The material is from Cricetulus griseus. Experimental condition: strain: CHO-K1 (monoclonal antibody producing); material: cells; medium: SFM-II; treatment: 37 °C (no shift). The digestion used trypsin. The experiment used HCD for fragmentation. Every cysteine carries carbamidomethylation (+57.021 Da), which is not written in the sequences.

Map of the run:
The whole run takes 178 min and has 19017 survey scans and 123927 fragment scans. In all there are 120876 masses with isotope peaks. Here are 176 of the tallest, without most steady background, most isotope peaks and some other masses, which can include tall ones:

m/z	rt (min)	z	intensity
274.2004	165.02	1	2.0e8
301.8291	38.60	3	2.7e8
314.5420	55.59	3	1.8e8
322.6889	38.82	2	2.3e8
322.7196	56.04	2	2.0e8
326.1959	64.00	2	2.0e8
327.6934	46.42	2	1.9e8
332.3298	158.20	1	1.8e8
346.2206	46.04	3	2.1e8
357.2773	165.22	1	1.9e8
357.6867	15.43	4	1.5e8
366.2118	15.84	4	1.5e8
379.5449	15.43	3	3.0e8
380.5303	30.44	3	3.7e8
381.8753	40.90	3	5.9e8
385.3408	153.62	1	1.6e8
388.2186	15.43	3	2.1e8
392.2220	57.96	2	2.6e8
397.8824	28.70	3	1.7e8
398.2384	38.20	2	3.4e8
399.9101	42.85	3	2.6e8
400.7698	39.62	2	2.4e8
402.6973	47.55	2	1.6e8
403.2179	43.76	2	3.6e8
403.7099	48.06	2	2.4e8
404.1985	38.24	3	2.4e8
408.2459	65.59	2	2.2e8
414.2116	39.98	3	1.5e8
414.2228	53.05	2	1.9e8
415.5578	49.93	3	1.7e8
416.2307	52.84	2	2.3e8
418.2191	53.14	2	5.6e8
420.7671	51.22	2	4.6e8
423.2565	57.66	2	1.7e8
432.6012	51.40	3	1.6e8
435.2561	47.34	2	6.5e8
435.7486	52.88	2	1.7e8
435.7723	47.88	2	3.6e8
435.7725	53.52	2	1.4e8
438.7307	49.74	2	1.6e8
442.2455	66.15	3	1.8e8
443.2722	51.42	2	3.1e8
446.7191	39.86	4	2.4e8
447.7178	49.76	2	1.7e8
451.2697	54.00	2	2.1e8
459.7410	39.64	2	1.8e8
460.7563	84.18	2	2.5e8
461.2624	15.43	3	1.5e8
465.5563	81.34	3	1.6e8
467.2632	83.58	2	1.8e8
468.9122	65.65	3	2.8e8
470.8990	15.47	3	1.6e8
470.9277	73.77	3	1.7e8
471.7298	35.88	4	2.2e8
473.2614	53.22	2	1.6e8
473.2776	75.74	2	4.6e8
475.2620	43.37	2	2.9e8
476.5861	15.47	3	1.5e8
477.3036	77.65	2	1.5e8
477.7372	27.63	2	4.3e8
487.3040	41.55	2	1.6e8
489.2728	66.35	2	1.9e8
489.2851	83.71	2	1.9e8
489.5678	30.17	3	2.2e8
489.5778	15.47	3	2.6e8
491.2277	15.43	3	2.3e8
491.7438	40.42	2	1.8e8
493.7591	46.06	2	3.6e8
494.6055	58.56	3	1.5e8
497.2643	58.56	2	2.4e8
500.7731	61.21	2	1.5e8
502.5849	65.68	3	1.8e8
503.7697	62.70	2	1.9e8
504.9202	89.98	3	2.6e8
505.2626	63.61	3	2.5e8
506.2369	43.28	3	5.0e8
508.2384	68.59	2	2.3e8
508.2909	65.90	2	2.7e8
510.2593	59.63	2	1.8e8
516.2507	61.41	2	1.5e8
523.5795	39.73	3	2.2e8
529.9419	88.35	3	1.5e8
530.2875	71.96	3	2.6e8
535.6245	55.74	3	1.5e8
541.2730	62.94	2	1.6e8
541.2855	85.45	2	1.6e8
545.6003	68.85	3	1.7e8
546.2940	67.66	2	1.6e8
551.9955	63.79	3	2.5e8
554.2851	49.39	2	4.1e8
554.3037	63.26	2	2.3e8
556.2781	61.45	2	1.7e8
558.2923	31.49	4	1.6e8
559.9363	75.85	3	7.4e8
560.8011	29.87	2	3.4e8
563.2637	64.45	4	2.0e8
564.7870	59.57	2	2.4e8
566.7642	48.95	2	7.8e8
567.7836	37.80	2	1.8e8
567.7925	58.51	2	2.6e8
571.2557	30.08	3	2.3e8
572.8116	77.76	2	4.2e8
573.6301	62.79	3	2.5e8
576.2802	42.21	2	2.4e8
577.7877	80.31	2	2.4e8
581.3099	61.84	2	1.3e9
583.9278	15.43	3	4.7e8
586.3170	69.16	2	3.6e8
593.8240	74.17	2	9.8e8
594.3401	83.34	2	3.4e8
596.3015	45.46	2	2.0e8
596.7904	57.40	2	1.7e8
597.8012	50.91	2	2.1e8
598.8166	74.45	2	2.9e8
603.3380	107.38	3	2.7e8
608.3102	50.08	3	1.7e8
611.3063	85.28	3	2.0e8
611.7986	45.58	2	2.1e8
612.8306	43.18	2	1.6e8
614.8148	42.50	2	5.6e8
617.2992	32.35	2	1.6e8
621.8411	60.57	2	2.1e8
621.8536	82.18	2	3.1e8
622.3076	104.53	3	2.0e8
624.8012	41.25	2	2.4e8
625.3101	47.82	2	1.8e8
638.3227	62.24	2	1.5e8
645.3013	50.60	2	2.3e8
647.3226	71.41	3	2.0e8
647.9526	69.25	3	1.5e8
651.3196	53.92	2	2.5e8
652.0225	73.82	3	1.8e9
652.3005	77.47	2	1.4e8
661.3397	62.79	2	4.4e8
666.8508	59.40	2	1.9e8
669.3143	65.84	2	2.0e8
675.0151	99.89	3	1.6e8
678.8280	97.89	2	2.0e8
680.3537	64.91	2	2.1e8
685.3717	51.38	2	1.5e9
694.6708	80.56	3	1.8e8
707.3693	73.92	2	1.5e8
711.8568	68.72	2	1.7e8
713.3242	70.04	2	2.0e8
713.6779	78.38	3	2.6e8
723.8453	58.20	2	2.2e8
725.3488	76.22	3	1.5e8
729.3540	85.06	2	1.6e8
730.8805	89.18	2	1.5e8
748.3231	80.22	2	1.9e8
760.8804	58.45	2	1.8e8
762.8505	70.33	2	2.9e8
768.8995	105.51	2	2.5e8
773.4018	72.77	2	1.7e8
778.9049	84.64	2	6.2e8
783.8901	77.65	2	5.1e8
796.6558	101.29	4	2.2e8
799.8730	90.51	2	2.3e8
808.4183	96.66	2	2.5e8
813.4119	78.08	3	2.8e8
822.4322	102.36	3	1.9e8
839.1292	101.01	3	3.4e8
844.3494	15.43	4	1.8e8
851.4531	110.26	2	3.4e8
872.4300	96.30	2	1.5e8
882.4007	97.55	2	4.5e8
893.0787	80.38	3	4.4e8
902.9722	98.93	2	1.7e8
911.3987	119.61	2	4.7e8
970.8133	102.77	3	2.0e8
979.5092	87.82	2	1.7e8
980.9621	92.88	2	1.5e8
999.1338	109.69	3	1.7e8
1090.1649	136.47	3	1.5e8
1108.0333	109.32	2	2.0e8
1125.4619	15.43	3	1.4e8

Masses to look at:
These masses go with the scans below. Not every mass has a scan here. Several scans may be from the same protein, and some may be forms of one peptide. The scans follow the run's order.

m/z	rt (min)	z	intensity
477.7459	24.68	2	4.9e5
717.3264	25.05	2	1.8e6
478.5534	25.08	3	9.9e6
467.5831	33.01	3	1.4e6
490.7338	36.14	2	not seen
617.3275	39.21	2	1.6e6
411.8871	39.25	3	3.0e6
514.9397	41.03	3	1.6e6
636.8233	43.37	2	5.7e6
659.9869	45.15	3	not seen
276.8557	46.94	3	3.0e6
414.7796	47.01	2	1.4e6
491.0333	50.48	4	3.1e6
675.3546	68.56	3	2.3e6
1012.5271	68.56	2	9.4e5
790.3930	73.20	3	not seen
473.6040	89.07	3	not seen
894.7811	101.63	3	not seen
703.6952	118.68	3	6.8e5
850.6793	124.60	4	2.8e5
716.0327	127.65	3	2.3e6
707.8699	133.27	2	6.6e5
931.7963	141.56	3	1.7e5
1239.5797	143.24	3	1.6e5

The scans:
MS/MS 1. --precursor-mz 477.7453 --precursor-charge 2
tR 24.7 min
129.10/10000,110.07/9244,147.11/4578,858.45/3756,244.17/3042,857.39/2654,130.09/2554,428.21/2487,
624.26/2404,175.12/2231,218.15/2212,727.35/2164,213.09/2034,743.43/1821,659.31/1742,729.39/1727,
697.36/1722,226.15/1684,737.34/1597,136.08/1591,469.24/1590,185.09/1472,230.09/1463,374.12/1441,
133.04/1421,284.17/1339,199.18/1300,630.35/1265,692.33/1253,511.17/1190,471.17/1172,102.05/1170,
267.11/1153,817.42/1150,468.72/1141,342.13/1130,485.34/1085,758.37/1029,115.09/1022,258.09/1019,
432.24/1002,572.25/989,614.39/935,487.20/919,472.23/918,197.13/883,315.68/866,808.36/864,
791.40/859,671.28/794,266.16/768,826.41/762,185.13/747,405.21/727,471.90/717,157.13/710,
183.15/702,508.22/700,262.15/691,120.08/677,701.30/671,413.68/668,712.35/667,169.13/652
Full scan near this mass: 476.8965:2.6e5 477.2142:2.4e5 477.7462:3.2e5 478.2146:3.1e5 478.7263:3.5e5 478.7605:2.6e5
Shortlist: {"HEDELIAK": "almost certain, 99%"}
What each peak is:
imm E 102.05
imm H 110.07
y1-H2O 129.10
y1-NH3 130.09
y1 147.11
y2 218.15
b2 267.11
internal-EDE 374.12
internal-EDEL 487.20
b4 511.17
b5 624.26
b6 737.34
y7 817.42

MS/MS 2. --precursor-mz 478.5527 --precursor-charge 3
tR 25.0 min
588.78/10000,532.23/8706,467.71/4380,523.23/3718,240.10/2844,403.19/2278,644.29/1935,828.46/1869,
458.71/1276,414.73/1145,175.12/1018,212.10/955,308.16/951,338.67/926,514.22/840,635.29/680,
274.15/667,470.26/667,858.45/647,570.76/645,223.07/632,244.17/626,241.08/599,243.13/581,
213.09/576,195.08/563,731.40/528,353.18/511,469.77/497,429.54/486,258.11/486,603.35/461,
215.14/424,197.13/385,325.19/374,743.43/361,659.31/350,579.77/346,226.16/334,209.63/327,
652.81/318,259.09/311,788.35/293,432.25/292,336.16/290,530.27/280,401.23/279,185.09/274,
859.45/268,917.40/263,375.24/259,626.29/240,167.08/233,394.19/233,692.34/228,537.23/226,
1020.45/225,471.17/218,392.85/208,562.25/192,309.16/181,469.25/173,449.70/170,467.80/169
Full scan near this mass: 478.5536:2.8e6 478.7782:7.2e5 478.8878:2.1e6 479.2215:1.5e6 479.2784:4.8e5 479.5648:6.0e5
Shortlist: {"EQLEEEEESRR": "almost certain, 99%"}
What each peak is:
y1 175.12
y3++ 209.63
internal-LE-CO 215.14
b2-H2O 240.10
internal-LE 243.13
b2 258.11
internal-EE 259.09
y4++ 274.15
y5++ 338.67
b3-H2O 353.18
y9+++ 392.85
y6-H2O++ 394.19
y3-NH3 401.23
y6++ 403.19
y7-H2O++ 458.71
y7++ 467.71
y8-H2O++ 523.23
y4-NH3 530.27
y8++ 532.23
y9-H2O++ 579.77
y9++ 588.78
y10-NH3++ 644.29
y10++ 652.81
y5-NH3 659.31
y6-NH3 788.35
y7-NH3 917.40
Probable second peptide in the scan: KPQLDVTR/2 at m/z 478.78, with b2 226.16, y3 375.24, y5 603.35, y6 731.40, y7 828.46

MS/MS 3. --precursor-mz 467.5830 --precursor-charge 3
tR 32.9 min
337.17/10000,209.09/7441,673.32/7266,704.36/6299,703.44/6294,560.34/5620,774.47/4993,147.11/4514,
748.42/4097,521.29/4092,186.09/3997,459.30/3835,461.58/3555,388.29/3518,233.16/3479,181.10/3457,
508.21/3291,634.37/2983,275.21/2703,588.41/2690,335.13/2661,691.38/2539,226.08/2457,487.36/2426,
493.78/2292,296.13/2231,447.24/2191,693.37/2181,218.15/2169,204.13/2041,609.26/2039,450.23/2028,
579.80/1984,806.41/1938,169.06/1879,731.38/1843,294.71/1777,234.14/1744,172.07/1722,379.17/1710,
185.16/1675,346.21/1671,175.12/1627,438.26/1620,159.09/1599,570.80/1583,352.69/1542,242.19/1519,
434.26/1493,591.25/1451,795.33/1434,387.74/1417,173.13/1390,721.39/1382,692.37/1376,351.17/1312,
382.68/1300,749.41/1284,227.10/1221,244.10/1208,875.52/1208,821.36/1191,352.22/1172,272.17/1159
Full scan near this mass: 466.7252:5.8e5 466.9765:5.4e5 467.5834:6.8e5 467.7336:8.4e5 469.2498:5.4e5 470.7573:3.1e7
Shortlist: {"QPGNETADTVLKK": "almost certain, 99%"}
What each peak is:
y1 147.11
b2-NH3 209.09
y2 275.21
y5++ 294.71
y6++ 352.22
b4-H2O 379.17
y7++ 387.74
y3 388.29
y8++ 438.26
p-H2O+++ 461.58
y4 487.36
y9-H2O++ 493.78
y11-NH3++ 579.80
y5 588.41
b6-H2O 609.26
y6 703.44
y7 774.47
b8-H2O 795.33
y8 875.52

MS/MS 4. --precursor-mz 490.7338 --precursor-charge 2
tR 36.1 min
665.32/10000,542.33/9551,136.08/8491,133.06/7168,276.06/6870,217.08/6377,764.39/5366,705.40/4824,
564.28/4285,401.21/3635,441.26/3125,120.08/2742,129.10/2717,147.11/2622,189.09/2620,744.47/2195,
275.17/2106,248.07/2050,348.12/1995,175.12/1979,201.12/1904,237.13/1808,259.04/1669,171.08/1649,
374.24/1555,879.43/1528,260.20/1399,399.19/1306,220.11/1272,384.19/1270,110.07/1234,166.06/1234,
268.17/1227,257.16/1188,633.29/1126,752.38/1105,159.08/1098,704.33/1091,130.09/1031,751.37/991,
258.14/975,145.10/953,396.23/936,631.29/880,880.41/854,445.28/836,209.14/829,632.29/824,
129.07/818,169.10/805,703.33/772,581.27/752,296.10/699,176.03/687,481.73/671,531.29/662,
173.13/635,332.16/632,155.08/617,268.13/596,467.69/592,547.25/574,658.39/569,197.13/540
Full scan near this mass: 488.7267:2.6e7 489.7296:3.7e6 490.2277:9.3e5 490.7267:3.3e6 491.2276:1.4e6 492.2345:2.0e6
Shortlist: {"TDVTYPER": "almost certain, 99%"}
What each peak is:
imm Y 136.08
y1 175.12
a2 189.09
b2 217.08
y3-NH3 384.19
b4-H2O 399.19
y3 401.21
p-H2O++ 481.73
y4-NH3 547.25
y4 564.28
y5 665.32
y6 764.39
Probable second peptide in the scan: DCYPAVQK/2 at m/z 490.73, with y1 147.11, y2 275.17, b2 276.06, y3 374.24, y4 445.28, y5 542.33, y6 705.40

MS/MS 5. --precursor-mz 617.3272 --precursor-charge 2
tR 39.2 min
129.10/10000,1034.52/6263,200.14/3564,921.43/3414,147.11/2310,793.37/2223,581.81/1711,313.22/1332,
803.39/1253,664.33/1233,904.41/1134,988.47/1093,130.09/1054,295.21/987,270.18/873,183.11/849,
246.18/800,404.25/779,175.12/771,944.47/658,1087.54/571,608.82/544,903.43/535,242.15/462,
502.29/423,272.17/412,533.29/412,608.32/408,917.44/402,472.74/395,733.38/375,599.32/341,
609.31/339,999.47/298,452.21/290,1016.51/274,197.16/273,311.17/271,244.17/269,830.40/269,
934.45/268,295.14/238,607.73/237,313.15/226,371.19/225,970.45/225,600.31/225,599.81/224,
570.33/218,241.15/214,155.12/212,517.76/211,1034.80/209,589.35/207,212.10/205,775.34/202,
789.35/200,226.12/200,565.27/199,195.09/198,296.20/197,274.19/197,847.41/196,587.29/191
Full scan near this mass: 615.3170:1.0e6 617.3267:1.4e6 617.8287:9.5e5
Shortlist: {"AKLQEMESAVK": "almost certain, 99%"}
What each peak is:
y1-H2O 129.10
y1-NH3 130.09
y1 147.11
b2-NH3 183.11
b2 200.14
internal-LQ 242.15
y2 246.18
b3-H2O 295.21
b3-NH3 296.20
b3 313.22
y4 404.25
y8-H2O++ 452.21
y9++ 517.76
y5 533.29
b5 570.33
y10++ 581.81
p-H2O++ 608.32
p-NH3++ 608.82
y6 664.33
y7 793.37
b7 830.40
y8-H2O 903.43
y8-NH3 904.41
b8 917.44
y8 921.43
b9 988.47
y9-H2O 1016.51
y9 1034.52
b10 1087.54

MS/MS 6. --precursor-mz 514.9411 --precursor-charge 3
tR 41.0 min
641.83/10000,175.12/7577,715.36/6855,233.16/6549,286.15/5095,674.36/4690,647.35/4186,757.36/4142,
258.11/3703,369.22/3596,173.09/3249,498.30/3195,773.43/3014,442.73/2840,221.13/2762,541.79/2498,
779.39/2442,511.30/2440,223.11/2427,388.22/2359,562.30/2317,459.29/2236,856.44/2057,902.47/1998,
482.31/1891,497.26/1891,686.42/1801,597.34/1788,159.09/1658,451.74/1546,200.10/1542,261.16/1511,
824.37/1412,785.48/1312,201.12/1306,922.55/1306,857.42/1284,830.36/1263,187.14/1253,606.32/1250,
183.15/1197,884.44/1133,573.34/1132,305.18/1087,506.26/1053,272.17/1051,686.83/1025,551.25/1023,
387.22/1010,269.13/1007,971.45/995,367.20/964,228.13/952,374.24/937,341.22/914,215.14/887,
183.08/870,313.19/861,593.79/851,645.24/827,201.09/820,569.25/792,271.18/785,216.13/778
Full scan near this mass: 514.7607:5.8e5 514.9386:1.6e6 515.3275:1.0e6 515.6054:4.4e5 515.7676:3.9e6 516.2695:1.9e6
Shortlist: {"LFAECHVINPSKK": "almost certain, 99%"}
What each peak is:
a2 233.16
b2 261.16
internal-PSK 313.19
y4 459.29
y9++ 541.79
y5 573.34
y10++ 606.32
y11++ 641.83
y6 686.42
y12++ 715.36
y7 785.48
y8 922.55

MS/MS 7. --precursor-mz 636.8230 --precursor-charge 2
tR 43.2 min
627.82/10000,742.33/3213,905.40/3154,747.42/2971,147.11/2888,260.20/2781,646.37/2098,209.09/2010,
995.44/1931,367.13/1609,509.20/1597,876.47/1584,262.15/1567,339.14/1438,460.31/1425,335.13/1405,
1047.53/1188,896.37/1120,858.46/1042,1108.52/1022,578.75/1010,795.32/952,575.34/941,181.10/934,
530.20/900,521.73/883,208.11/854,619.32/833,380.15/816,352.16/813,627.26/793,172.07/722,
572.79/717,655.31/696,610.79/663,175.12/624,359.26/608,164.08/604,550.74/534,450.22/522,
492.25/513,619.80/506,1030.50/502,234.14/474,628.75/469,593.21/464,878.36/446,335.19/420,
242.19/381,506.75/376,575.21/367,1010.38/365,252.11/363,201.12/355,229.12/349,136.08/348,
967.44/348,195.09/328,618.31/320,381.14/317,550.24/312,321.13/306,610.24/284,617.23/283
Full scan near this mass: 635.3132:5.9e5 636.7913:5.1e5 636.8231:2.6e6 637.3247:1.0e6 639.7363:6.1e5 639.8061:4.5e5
Against scan 3, the neutral mass is about 128.10 Da lighter. The peaks in common include scan 3's y1. Shifted by that mass: scan 3's y3 to 260.20 (y2 here), y4 to 359.26 (y3 here), y5 to 460.31 (y4 here), y6 to 575.34 (y5 here), y7 to 646.37 (y6 here).
Shortlist: {"QPGNETADTVLK": "almost certain, 99%"}
What each peak is:
y1 147.11
internal-GN 172.07
internal-TV 201.12
b2-H2O 208.11
b2-NH3 209.09
y2-H2O 242.19
y2 260.20
y3 359.26
b4-NH3 380.15
y4 460.31
b5-NH3 509.20
y11++ 572.79
y5 575.34
b6-NH3 610.24
p-H2O++ 627.82
y6 646.37
y7 747.42
b8-H2O 795.32
y8-H2O 858.46
y8 876.47
b9-H2O 896.37
b10-H2O 995.44
y10-NH3 1030.50
y10 1047.53
b11-H2O 1108.52

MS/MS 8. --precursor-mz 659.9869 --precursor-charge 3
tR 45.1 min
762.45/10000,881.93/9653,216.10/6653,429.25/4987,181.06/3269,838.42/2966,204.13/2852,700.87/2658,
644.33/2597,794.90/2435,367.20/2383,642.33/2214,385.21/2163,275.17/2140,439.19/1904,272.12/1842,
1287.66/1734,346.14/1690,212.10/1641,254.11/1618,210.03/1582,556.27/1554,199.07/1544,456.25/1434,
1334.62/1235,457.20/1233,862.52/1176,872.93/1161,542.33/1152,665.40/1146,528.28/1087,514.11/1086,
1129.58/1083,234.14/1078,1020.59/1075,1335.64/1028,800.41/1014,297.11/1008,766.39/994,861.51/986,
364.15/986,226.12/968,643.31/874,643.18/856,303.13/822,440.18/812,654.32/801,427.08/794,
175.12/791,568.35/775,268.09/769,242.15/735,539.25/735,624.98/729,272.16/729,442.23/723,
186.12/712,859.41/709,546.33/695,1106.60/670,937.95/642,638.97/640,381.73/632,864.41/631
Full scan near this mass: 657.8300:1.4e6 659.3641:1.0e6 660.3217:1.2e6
Shortlist: {"SQSSGMLGTNSKEELPQGK": "almost certain, 99%"}
What each peak is:
y2-H2O 186.12
b2-NH3 199.07
y2 204.13
b2 216.10
internal-PQ 226.12
internal-LGT 272.16
b3 303.13
y4 429.25
y8-NH3++ 456.25
y5 542.33
y12++ 644.33
y13++ 700.87
y14++ 766.39
y15++ 794.90
y7 800.41
y16++ 838.42
y17-H2O++ 872.93
y17++ 881.93
y10 1129.58
y12 1287.66

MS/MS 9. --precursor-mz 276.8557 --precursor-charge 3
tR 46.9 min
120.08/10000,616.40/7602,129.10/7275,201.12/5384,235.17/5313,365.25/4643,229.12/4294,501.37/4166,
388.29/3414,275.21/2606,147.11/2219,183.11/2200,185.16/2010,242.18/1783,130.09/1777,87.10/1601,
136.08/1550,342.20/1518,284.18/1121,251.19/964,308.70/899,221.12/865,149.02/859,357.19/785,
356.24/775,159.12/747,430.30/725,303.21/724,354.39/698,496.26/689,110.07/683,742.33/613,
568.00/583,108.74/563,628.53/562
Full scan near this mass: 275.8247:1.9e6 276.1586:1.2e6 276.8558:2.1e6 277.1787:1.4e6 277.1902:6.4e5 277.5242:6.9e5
Shortlist: {"VLDILKK": "almost certain, 99%"}
What each peak is:
y1-H2O 129.10
y1-NH3 130.09
y1 147.11
a2 185.16
y4++ 251.19
y2 275.21
y5++ 308.70
internal-LDI 342.20
y6-H2O++ 356.24
y6++ 365.25
y3 388.29
y4 501.37
y5 616.40

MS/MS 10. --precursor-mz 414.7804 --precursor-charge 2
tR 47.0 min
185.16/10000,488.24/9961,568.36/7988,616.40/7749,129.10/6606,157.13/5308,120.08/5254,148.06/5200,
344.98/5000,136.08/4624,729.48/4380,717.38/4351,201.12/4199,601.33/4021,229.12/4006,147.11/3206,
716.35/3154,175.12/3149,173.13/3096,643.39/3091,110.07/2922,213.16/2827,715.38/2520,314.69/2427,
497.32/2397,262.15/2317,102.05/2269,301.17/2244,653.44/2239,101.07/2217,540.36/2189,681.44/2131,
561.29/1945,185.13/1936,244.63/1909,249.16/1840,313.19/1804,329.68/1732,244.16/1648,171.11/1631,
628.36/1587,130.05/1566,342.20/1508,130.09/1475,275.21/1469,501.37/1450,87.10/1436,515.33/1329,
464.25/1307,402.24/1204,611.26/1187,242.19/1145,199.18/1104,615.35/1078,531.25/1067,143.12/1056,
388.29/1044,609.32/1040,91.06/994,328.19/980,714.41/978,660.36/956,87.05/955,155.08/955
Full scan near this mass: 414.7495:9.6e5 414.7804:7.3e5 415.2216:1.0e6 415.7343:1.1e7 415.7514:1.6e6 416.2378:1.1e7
The same neutral mass as scan 9, at another charge and at about the same time. The peaks in common include scan 9's y1, y2, y3, y4 and y5.
Shortlist: {"VLDILKK": "almost certain, 99%"}
What each peak is:
y1-H2O 129.10
y1-NH3 130.09
y1 147.11
a2 185.16
b2 213.16
y2 275.21
b3 328.19
y3 388.29
y4 501.37
y5 616.40
y6 729.48

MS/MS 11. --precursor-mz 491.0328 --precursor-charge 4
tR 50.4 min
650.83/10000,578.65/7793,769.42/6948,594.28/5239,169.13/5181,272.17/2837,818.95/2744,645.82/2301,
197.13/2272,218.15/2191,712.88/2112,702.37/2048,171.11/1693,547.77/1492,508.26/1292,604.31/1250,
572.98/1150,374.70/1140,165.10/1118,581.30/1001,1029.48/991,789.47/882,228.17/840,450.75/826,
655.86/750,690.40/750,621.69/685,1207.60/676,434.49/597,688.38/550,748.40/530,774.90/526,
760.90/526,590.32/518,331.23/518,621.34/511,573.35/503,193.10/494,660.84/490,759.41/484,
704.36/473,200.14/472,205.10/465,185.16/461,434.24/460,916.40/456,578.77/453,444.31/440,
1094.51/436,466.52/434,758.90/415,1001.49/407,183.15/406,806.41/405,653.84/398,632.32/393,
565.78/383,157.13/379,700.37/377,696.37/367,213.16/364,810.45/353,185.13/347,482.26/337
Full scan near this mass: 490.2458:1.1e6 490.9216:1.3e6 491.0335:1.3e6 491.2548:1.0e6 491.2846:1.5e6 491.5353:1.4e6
Shortlist: {"VKPVLNSIRHEDELIAK": "almost certain, 99%"}
What each peak is:
y2-H2O 200.14
y2 218.15
b2 228.17
y3 331.23
y4 444.31
y5 573.35
y15+++ 578.65
y16+++ 621.34
y11++ 655.86
y6 688.38
y12-NH3++ 704.36
y12++ 712.88
b13++ 759.41
y13-NH3++ 760.90
y13++ 769.42
y14-NH3++ 810.45
y14++ 818.95

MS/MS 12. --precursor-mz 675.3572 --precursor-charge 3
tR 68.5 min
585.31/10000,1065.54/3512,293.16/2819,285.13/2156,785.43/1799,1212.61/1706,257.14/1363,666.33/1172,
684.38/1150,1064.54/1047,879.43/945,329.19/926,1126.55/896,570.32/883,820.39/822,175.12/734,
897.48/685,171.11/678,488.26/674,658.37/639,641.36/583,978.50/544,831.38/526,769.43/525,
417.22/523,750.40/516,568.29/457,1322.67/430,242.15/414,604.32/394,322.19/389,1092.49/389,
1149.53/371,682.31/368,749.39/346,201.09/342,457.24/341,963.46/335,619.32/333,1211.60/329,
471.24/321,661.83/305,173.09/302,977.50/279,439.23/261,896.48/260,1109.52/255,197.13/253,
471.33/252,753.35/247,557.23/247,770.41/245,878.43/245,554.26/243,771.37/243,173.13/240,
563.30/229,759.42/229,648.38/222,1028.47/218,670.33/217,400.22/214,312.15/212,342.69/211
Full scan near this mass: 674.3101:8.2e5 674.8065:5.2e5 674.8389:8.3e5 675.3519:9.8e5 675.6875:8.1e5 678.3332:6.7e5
Shortlist: {"VAASQLAQQGGDLTVPAGGQR": "highly likely, 90%"}
What each peak is:
b2 171.11
y1 175.12
internal-VP 197.13
b3 242.15
y6++ 293.16
y7++ 342.69
internal-ASQL 400.22
y4 417.22
b5-H2O 439.23
b5 457.24
y5 488.26
b6 570.32
y6 585.31
y13-H2O++ 619.32
b7 641.36
y7 684.38
b8 769.43
y8 785.43
b9 897.48
b12-NH3 1109.52
b12 1126.55
b14-H2O 1322.67
Probable second peptide in the scan: HFSVEGQLEFR/2 at m/z 674.83, with b2 285.13, y2 322.19, b4 471.24, y6 749.39, y7 878.43, y8 977.50, y9 1064.54, y10 1211.60

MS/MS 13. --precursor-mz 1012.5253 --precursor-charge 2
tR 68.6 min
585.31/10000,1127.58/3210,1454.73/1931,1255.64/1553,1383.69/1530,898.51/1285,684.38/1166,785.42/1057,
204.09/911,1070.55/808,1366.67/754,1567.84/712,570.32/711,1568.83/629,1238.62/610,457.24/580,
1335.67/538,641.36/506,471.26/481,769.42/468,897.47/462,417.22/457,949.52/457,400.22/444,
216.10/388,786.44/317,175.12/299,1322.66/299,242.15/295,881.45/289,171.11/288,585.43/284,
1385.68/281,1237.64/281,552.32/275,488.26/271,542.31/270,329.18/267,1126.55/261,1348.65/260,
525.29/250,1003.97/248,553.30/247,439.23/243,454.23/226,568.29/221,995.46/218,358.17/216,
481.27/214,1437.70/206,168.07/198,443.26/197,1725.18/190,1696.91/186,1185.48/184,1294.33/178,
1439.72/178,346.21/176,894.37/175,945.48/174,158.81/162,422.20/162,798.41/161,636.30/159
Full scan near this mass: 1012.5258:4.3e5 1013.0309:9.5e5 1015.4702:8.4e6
The same neutral mass as scan 12, in a different charge state and at about the same time. The peaks in common include that scan's b9, b12, y1, y4, y5, y6, y7 and y8.
Shortlist: {"VAASQLAQQGGDLTVPAGGQR": "almost certain, 99%"}
What each peak is:
b2 171.11
y1 175.12
internal-SQ 216.10
b3 242.15
b4 329.18
internal-AASQ 358.17
internal-ASQL 400.22
y4 417.22
b5-H2O 439.23
b5 457.24
y5 488.26
b6-H2O 552.32
b6-NH3 553.30
y6-NH3 568.29
b6 570.32
y6 585.31
b7 641.36
y7 684.38
b8 769.42
y8 785.42
b9 897.47
y9 898.51
y11 1070.55
b12 1126.55
y12 1127.58
y13-H2O 1237.64
y13-NH3 1238.62
y13 1255.64
b14-H2O 1322.66
y14-NH3 1366.67
y14 1383.69
y15-NH3 1437.70
y15 1454.73

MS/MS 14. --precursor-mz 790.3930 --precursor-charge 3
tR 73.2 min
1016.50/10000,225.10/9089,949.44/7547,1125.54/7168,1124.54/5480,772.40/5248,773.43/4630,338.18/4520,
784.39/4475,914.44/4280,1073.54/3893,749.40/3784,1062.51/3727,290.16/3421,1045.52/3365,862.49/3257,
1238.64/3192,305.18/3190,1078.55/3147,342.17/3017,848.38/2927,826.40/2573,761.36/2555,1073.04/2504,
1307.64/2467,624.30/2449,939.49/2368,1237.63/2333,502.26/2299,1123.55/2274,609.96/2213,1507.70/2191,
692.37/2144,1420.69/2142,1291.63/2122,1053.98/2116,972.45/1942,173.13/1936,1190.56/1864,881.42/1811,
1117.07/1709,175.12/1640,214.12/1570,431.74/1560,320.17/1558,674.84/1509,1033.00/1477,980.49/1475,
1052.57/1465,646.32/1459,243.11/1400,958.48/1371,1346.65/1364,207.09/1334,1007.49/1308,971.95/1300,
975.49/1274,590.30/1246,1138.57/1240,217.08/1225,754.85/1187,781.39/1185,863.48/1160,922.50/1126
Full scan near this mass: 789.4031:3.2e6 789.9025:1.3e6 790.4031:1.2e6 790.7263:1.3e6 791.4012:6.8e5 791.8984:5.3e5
Shortlist: {"HSLPSGLGLSETQITSHGFDGTK": "almost certain, 99%"}
What each peak is:
b2-H2O 207.09
internal-SE 217.08
b2 225.10
y3 305.18
b3-H2O 320.17
b3 338.18
b9++ 431.74
b12++ 590.30
y6 624.30
y12++ 646.32
b7 692.37
b8 749.40
y7 761.36
p-H2O+++ 784.39
y8 848.38
b9 862.49
y9 949.44
b19++ 975.49
y20-H2O++ 1007.49
y20++ 1016.50
b20++ 1033.00
y10 1062.51
y21++ 1073.04
y21++ isotope 1073.54
b11 1078.55
y11 1190.56
y12 1291.63
b13 1307.64
y13 1420.69
y14 1507.70

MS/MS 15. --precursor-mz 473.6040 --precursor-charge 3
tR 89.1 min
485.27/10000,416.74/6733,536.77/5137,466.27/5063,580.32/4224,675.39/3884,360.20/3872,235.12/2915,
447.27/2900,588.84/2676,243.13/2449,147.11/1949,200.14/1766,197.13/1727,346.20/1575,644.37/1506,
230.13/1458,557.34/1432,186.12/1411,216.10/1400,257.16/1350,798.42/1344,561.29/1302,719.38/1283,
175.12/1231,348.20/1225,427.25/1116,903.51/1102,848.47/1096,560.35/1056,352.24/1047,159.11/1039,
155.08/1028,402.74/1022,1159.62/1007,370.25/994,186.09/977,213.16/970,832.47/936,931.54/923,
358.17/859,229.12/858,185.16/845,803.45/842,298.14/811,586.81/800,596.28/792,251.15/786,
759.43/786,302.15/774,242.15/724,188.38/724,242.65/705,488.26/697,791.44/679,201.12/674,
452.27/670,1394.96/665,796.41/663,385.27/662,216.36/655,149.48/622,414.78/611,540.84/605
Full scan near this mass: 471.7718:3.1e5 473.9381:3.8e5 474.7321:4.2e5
Shortlist: {"AGKLDPHLVLDQL": "almost certain, 99%"}
What each peak is:
y2-H2O 242.15
y2-NH3 243.13
b3 257.16
internal-PHL 348.20
b4-H2O 352.24
y3-NH3 358.17
b7++ 360.20
b4 370.25
b8++ 416.74
internal-PHLV 447.27
b9++ 466.27
b5 485.27
internal-PHLVL 560.35
b11++ 580.32
b12++ 644.37
internal-PHLVLD 675.39
b7 719.38
b8 832.47
b9 931.54

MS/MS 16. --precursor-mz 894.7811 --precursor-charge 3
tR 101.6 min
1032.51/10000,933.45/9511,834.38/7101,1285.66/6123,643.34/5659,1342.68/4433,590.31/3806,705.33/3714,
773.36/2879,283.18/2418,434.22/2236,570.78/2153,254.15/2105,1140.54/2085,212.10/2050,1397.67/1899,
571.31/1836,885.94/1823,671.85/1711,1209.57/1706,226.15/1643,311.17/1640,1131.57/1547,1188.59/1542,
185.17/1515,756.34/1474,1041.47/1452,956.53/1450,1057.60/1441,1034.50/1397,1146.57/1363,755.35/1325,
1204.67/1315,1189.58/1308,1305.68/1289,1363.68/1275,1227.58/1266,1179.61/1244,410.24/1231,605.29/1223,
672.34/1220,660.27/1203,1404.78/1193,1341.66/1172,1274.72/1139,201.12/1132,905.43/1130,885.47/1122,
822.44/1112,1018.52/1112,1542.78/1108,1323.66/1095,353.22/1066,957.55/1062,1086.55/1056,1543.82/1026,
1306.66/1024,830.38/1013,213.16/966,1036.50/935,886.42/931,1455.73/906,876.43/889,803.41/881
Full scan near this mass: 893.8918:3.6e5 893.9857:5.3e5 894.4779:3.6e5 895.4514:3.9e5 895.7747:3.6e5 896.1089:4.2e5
Shortlist: {"IGQNCSIGPNVSLGPGVVVEDGVCVR": "almost certain, 99%"}
What each peak is:
internal-SI 201.12
internal-PN 212.10
internal-PGV 254.15
internal-PNV 311.17
internal-PGVV 353.22
y3 434.22
y5 590.31
y12++ 643.34
b6 660.27
y13++ 671.85
y6 705.33
b7-H2O 755.35
b7-NH3 756.34
b7 773.36
b8 830.38
y7 834.38
y8 933.45
y9 1032.51
b10 1041.47
y10 1131.57
b11 1140.54
y11 1188.59
b12-H2O 1209.57
b12 1227.58
y12 1285.66
y13 1342.68
b14 1397.67
y15 1542.78

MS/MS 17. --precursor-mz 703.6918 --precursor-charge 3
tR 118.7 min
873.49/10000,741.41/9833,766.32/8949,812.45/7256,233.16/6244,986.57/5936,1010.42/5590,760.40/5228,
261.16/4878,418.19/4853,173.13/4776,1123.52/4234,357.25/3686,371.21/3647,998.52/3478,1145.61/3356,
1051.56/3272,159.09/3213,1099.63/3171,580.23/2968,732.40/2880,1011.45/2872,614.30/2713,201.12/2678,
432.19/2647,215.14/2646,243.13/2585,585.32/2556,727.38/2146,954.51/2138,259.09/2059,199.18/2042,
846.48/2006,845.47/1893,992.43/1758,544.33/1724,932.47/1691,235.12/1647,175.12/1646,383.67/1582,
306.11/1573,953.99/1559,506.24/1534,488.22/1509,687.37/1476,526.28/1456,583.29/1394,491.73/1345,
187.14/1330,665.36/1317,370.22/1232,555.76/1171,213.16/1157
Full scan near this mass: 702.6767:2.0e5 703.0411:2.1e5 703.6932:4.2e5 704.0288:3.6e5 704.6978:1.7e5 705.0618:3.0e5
Shortlist: {"HPESEWPFLIITDHFLK": "highly likely, 90%"}
What each peak is:
imm W 159.09
b2 235.12
b6++ 383.67
b7++ 432.19
y4 544.33
b5 580.23
y6 760.40
b6 766.32
y7 873.49
y8 986.57
b8-H2O 992.43
b8 1010.42
y9 1099.63
b9 1123.52

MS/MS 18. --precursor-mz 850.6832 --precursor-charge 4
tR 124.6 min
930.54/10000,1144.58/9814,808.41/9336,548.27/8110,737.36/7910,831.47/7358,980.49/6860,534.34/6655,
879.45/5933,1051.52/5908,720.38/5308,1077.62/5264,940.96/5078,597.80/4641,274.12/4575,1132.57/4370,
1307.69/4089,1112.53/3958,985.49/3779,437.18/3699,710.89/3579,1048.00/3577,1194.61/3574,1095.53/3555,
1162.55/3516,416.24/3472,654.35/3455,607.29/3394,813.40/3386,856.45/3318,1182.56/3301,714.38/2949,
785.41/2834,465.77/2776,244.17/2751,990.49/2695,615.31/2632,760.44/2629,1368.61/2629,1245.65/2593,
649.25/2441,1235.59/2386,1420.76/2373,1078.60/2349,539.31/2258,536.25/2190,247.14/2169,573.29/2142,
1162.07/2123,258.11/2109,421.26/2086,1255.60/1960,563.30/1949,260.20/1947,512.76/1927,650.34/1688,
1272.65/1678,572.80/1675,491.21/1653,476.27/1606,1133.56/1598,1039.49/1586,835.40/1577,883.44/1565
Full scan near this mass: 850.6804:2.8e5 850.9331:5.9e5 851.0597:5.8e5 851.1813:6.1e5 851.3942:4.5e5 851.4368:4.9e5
Shortlist: {"IHLGIPEAVFVEDVDSFMKQPGNETADTVLK": "almost certain, 99%"}
What each peak is:
y2 260.20
b8++ 416.24
b4 421.26
b9++ 465.77
internal-FVED 491.21
b5 534.34
b10++ 539.31
y11++ 572.80
b13++ 710.89
b7 760.44
b8 831.47
y16++ 883.44
b9 930.54
y17++ 940.96
y9 990.49
y19-NH3++ 1039.49
y19++ 1048.00
b10 1077.62
y20++ 1112.53
y11 1144.58
y21++ 1162.07
y22++ 1235.59
y12-NH3 1255.60
y12 1272.65
b13 1420.76
Probable second peptide in the scan: LCYVALDFEQEMATAASSSSLEK/3 at m/z 850.72, with b2 274.12, b3 437.18, y4 476.27, b4 536.25, y5 563.30, b5 607.29, b6 720.38, y7 737.36, y8 808.41, b7 835.40, y9 879.45, y10 980.49, y11 1051.52, y12 1182.56, b11 1368.61

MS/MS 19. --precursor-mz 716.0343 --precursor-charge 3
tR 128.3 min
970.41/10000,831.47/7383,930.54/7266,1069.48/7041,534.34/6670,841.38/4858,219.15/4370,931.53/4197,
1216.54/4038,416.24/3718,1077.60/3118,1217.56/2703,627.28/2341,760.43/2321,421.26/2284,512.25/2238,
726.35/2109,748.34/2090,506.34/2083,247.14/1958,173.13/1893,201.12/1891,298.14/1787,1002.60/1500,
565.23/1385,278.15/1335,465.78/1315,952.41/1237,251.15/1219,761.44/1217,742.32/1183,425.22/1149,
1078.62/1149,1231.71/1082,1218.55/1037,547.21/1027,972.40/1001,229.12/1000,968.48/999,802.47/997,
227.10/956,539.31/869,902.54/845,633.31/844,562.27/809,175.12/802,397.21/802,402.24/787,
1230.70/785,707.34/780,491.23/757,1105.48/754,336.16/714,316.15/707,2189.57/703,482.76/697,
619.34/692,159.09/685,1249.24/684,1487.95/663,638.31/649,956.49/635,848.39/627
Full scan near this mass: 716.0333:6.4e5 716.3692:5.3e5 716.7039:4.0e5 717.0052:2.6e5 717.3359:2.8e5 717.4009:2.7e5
Compared with scan 18, this peptide measures about 1253.62 Da lighter. Recurring here: scan 18's b5, b7, b8, b8++, b9, b9++, b10 and b10++.
Shortlist: {"IHLGIPEAVFVEDVDSFMK": "almost certain, 99%"}
What each peak is:
internal-VE-CO 201.12
internal-VF-CO 219.15
internal-PE 227.10
internal-VE 229.12
internal-VF 247.14
b2 251.15
y2 278.15
internal-PEA 298.14
internal-GIPE 397.21
b8++ 416.24
b4 421.26
y3 425.22
b9++ 465.78
a5 506.34
y4 512.25
b5 534.34
b10++ 539.31
y5 627.28
y6 726.35
b7 760.43
b8 831.47
y7 841.38
a9 902.54
b9 930.54
y8-H2O 952.41
y8 970.41
y9 1069.48
b10 1077.60
y10 1216.54

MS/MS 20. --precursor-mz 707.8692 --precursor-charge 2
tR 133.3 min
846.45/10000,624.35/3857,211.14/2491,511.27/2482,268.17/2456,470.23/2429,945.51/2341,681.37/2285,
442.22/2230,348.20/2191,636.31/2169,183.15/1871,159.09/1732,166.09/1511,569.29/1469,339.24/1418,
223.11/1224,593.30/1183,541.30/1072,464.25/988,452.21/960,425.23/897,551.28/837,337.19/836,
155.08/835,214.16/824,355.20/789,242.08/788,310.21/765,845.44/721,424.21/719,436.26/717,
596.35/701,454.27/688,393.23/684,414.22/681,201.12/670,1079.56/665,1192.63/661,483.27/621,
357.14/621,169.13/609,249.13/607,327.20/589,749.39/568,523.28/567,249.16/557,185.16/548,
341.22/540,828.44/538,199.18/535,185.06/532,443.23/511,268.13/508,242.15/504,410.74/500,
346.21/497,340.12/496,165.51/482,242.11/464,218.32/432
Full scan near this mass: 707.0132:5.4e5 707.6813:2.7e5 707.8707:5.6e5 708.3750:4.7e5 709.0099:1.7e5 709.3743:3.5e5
Shortlist: {"DSGPLVPLHYLGF": "almost certain, 99%"}
What each peak is:
y1 166.09
b2-H2O 185.06
y2 223.11
b3-H2O 242.08
internal-SGP 242.11
internal-GPL 268.17
internal-PLV 310.21
internal-PLH 348.20
internal-SGPL 355.20
b4 357.14
b5-H2O 452.21
b5 470.23
internal-PLHY 511.27
a6 541.30
b6-H2O 551.28
b6 569.29
internal-PLHYL 624.35
y5 636.31
internal-PLHYLG 681.37
y6 749.39
y7 846.45
y8 945.51
b10 1079.56
b11 1192.63

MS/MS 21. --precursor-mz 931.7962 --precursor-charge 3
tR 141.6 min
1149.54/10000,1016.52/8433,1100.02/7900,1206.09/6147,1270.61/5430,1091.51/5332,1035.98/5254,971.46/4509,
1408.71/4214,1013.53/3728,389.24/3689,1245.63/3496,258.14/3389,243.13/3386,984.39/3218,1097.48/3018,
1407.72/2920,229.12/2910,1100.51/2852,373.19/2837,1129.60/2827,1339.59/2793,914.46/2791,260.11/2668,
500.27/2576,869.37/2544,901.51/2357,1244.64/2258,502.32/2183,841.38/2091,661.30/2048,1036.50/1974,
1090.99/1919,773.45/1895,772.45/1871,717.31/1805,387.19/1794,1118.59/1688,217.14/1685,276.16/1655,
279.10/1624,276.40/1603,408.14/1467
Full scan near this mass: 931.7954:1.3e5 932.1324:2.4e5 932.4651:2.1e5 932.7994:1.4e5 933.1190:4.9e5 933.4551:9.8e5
Shortlist: {"VCLWLGANVMLEYDIDEAQALLEK": "almost certain, 99%"}
What each peak is:
y2-H2O 258.14
b2 260.11
y2 276.16
b3 373.19
y3 389.24
y4 502.32
y7 772.45
y8 901.51
b8 914.46
b9 1013.53
y9 1016.52
y10 1129.60
y11 1244.64
y12 1407.72

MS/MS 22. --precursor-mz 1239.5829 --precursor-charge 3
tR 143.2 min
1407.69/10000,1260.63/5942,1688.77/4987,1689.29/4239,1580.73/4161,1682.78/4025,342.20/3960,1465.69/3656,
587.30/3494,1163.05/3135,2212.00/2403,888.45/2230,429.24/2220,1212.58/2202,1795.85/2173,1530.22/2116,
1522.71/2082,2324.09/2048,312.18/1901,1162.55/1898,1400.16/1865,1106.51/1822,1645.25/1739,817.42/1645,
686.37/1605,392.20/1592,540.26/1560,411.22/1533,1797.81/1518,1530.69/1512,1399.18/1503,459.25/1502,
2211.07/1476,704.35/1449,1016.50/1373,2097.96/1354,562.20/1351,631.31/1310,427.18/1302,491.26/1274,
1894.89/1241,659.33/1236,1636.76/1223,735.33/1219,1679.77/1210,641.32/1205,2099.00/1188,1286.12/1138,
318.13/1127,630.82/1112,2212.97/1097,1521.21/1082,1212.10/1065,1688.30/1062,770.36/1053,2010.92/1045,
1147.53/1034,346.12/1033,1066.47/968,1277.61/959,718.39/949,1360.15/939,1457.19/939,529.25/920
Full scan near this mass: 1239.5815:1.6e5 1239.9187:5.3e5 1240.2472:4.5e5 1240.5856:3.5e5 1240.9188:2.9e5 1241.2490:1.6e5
Shortlist: {"DLLSETEDPFFVLNSDVICDFPFQAMVQFHR": "almost certain, 99%"}
What each peak is:
y2 312.18
internal-SET 318.13
b3 342.20
internal-TED 346.12
internal-PFF 392.20
b4-H2O 411.22
b4 429.24
y3 459.25
internal-PFFV 491.26
b5-H2O 540.26
y4 587.30
y10++ 630.82
b6-H2O 641.32
b6 659.33
y5 686.37
y11++ 704.35
b7-H2O 770.36
y6 817.42
y7 888.45
y8 1016.50
b10 1147.53
y19++ 1162.55
y19++ isotope 1163.05
y20++ 1212.10
y10 1260.63
y23-NH3++ 1399.18
y11 1407.69
y25-NH3++ 1521.21
y12 1522.71
y28-NH3++ 1679.77
y13 1682.78
y28++ 1688.30
y14 1795.85
y15 1894.89
y19 2324.09

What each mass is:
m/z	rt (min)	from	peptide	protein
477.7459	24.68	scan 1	HEDELIAK	Myh9
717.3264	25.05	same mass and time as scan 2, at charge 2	EQLEEEEESRR	Myh9
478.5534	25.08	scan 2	EQLEEEEESRR	Myh9
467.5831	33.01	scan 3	QPGNETADTVLKK	Vbp1
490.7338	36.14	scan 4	TDVTYPER	Ndufv3
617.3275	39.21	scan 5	AKLQEMESAVK	Myh9
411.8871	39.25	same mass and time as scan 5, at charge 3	AKLQEMESAVK	Myh9
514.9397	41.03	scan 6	LFAECHVINPSKK	Arih1
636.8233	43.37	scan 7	QPGNETADTVLK	Vbp1
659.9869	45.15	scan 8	SQSSGMLGTNSKEELPQGK	Ndufv3
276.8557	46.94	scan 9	VLDILKK	Atxn10
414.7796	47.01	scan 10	VLDILKK	Atxn10
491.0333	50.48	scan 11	VKPVLNSIRHEDELIAK	Myh9
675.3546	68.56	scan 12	VAASQLAQQGGDLTVPAGGQR	Arfip1
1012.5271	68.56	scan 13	VAASQLAQQGGDLTVPAGGQR	Arfip1
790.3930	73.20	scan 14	HSLPSGLGLSETQITSHGFDGTK	Arfip1
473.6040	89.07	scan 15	AGKLDPHLVLDQL	Myh9
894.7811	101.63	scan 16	IGQNCSIGPNVSLGPGVVVEDGVCVR	Gmppb
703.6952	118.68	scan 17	HPESEWPFLIITDHFLK	Atxn10
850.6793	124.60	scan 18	IHLGIPEAVFVEDVDSFMKQPGNETADTVLK	Vbp1
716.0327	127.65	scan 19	IHLGIPEAVFVEDVDSFMK	Vbp1
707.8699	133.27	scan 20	DSGPLVPLHYLGF	Tmem14c
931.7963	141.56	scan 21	VCLWLGANVMLEYDIDEAQALLEK	Vbp1
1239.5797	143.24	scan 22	DLLSETEDPFFVLNSDVICDFPFQAMVQFHR	Gmppb

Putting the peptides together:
- Scans 1, 2, 5, 11 and 15: 5 peptides of Myosin-9 (Myh9, A0A3L7I2J9). These scans cover residues 680-692, 834-850, 1343-1353 and 1792-1802 of its 1960 residues.
- Scans 3, 7, 18, 19 and 21: 5 peptides of Prefoldin subunit 3 (Vbp1, A0A061HZ44). These scans cover residues 20-51 and 122-145 of its 196 residues.
- Scans 4 and 8: 2 peptides of NADH dehydrogenase [ubiquinone] flavoprotein 3, mitochondrial (Ndufv3, G3HLE5). These scans cover residues 214-221 and 250-268 of its 472 residues.
- Scans 9, 10 and 17: 2 peptides of Ataxin-10 (Atxn10, A0A9J7F631). These scans cover residues 50-56 and 210-226 of its 523 residues.
- Scans 12, 13 and 14: 2 peptides of Arfaptin-1 isoform X1 (Arfip1, A0A9J7F6V8). These scans cover residues 35-57 and 83-103 of its 382 residues.
- Scans 16 and 22: 2 peptides of Mannose-1-phosphate guanylyltransferase catalytic subunit beta (Gmppb, A0A8C2QP26). These scans cover residues 95-125 and 262-287 of its 360 residues.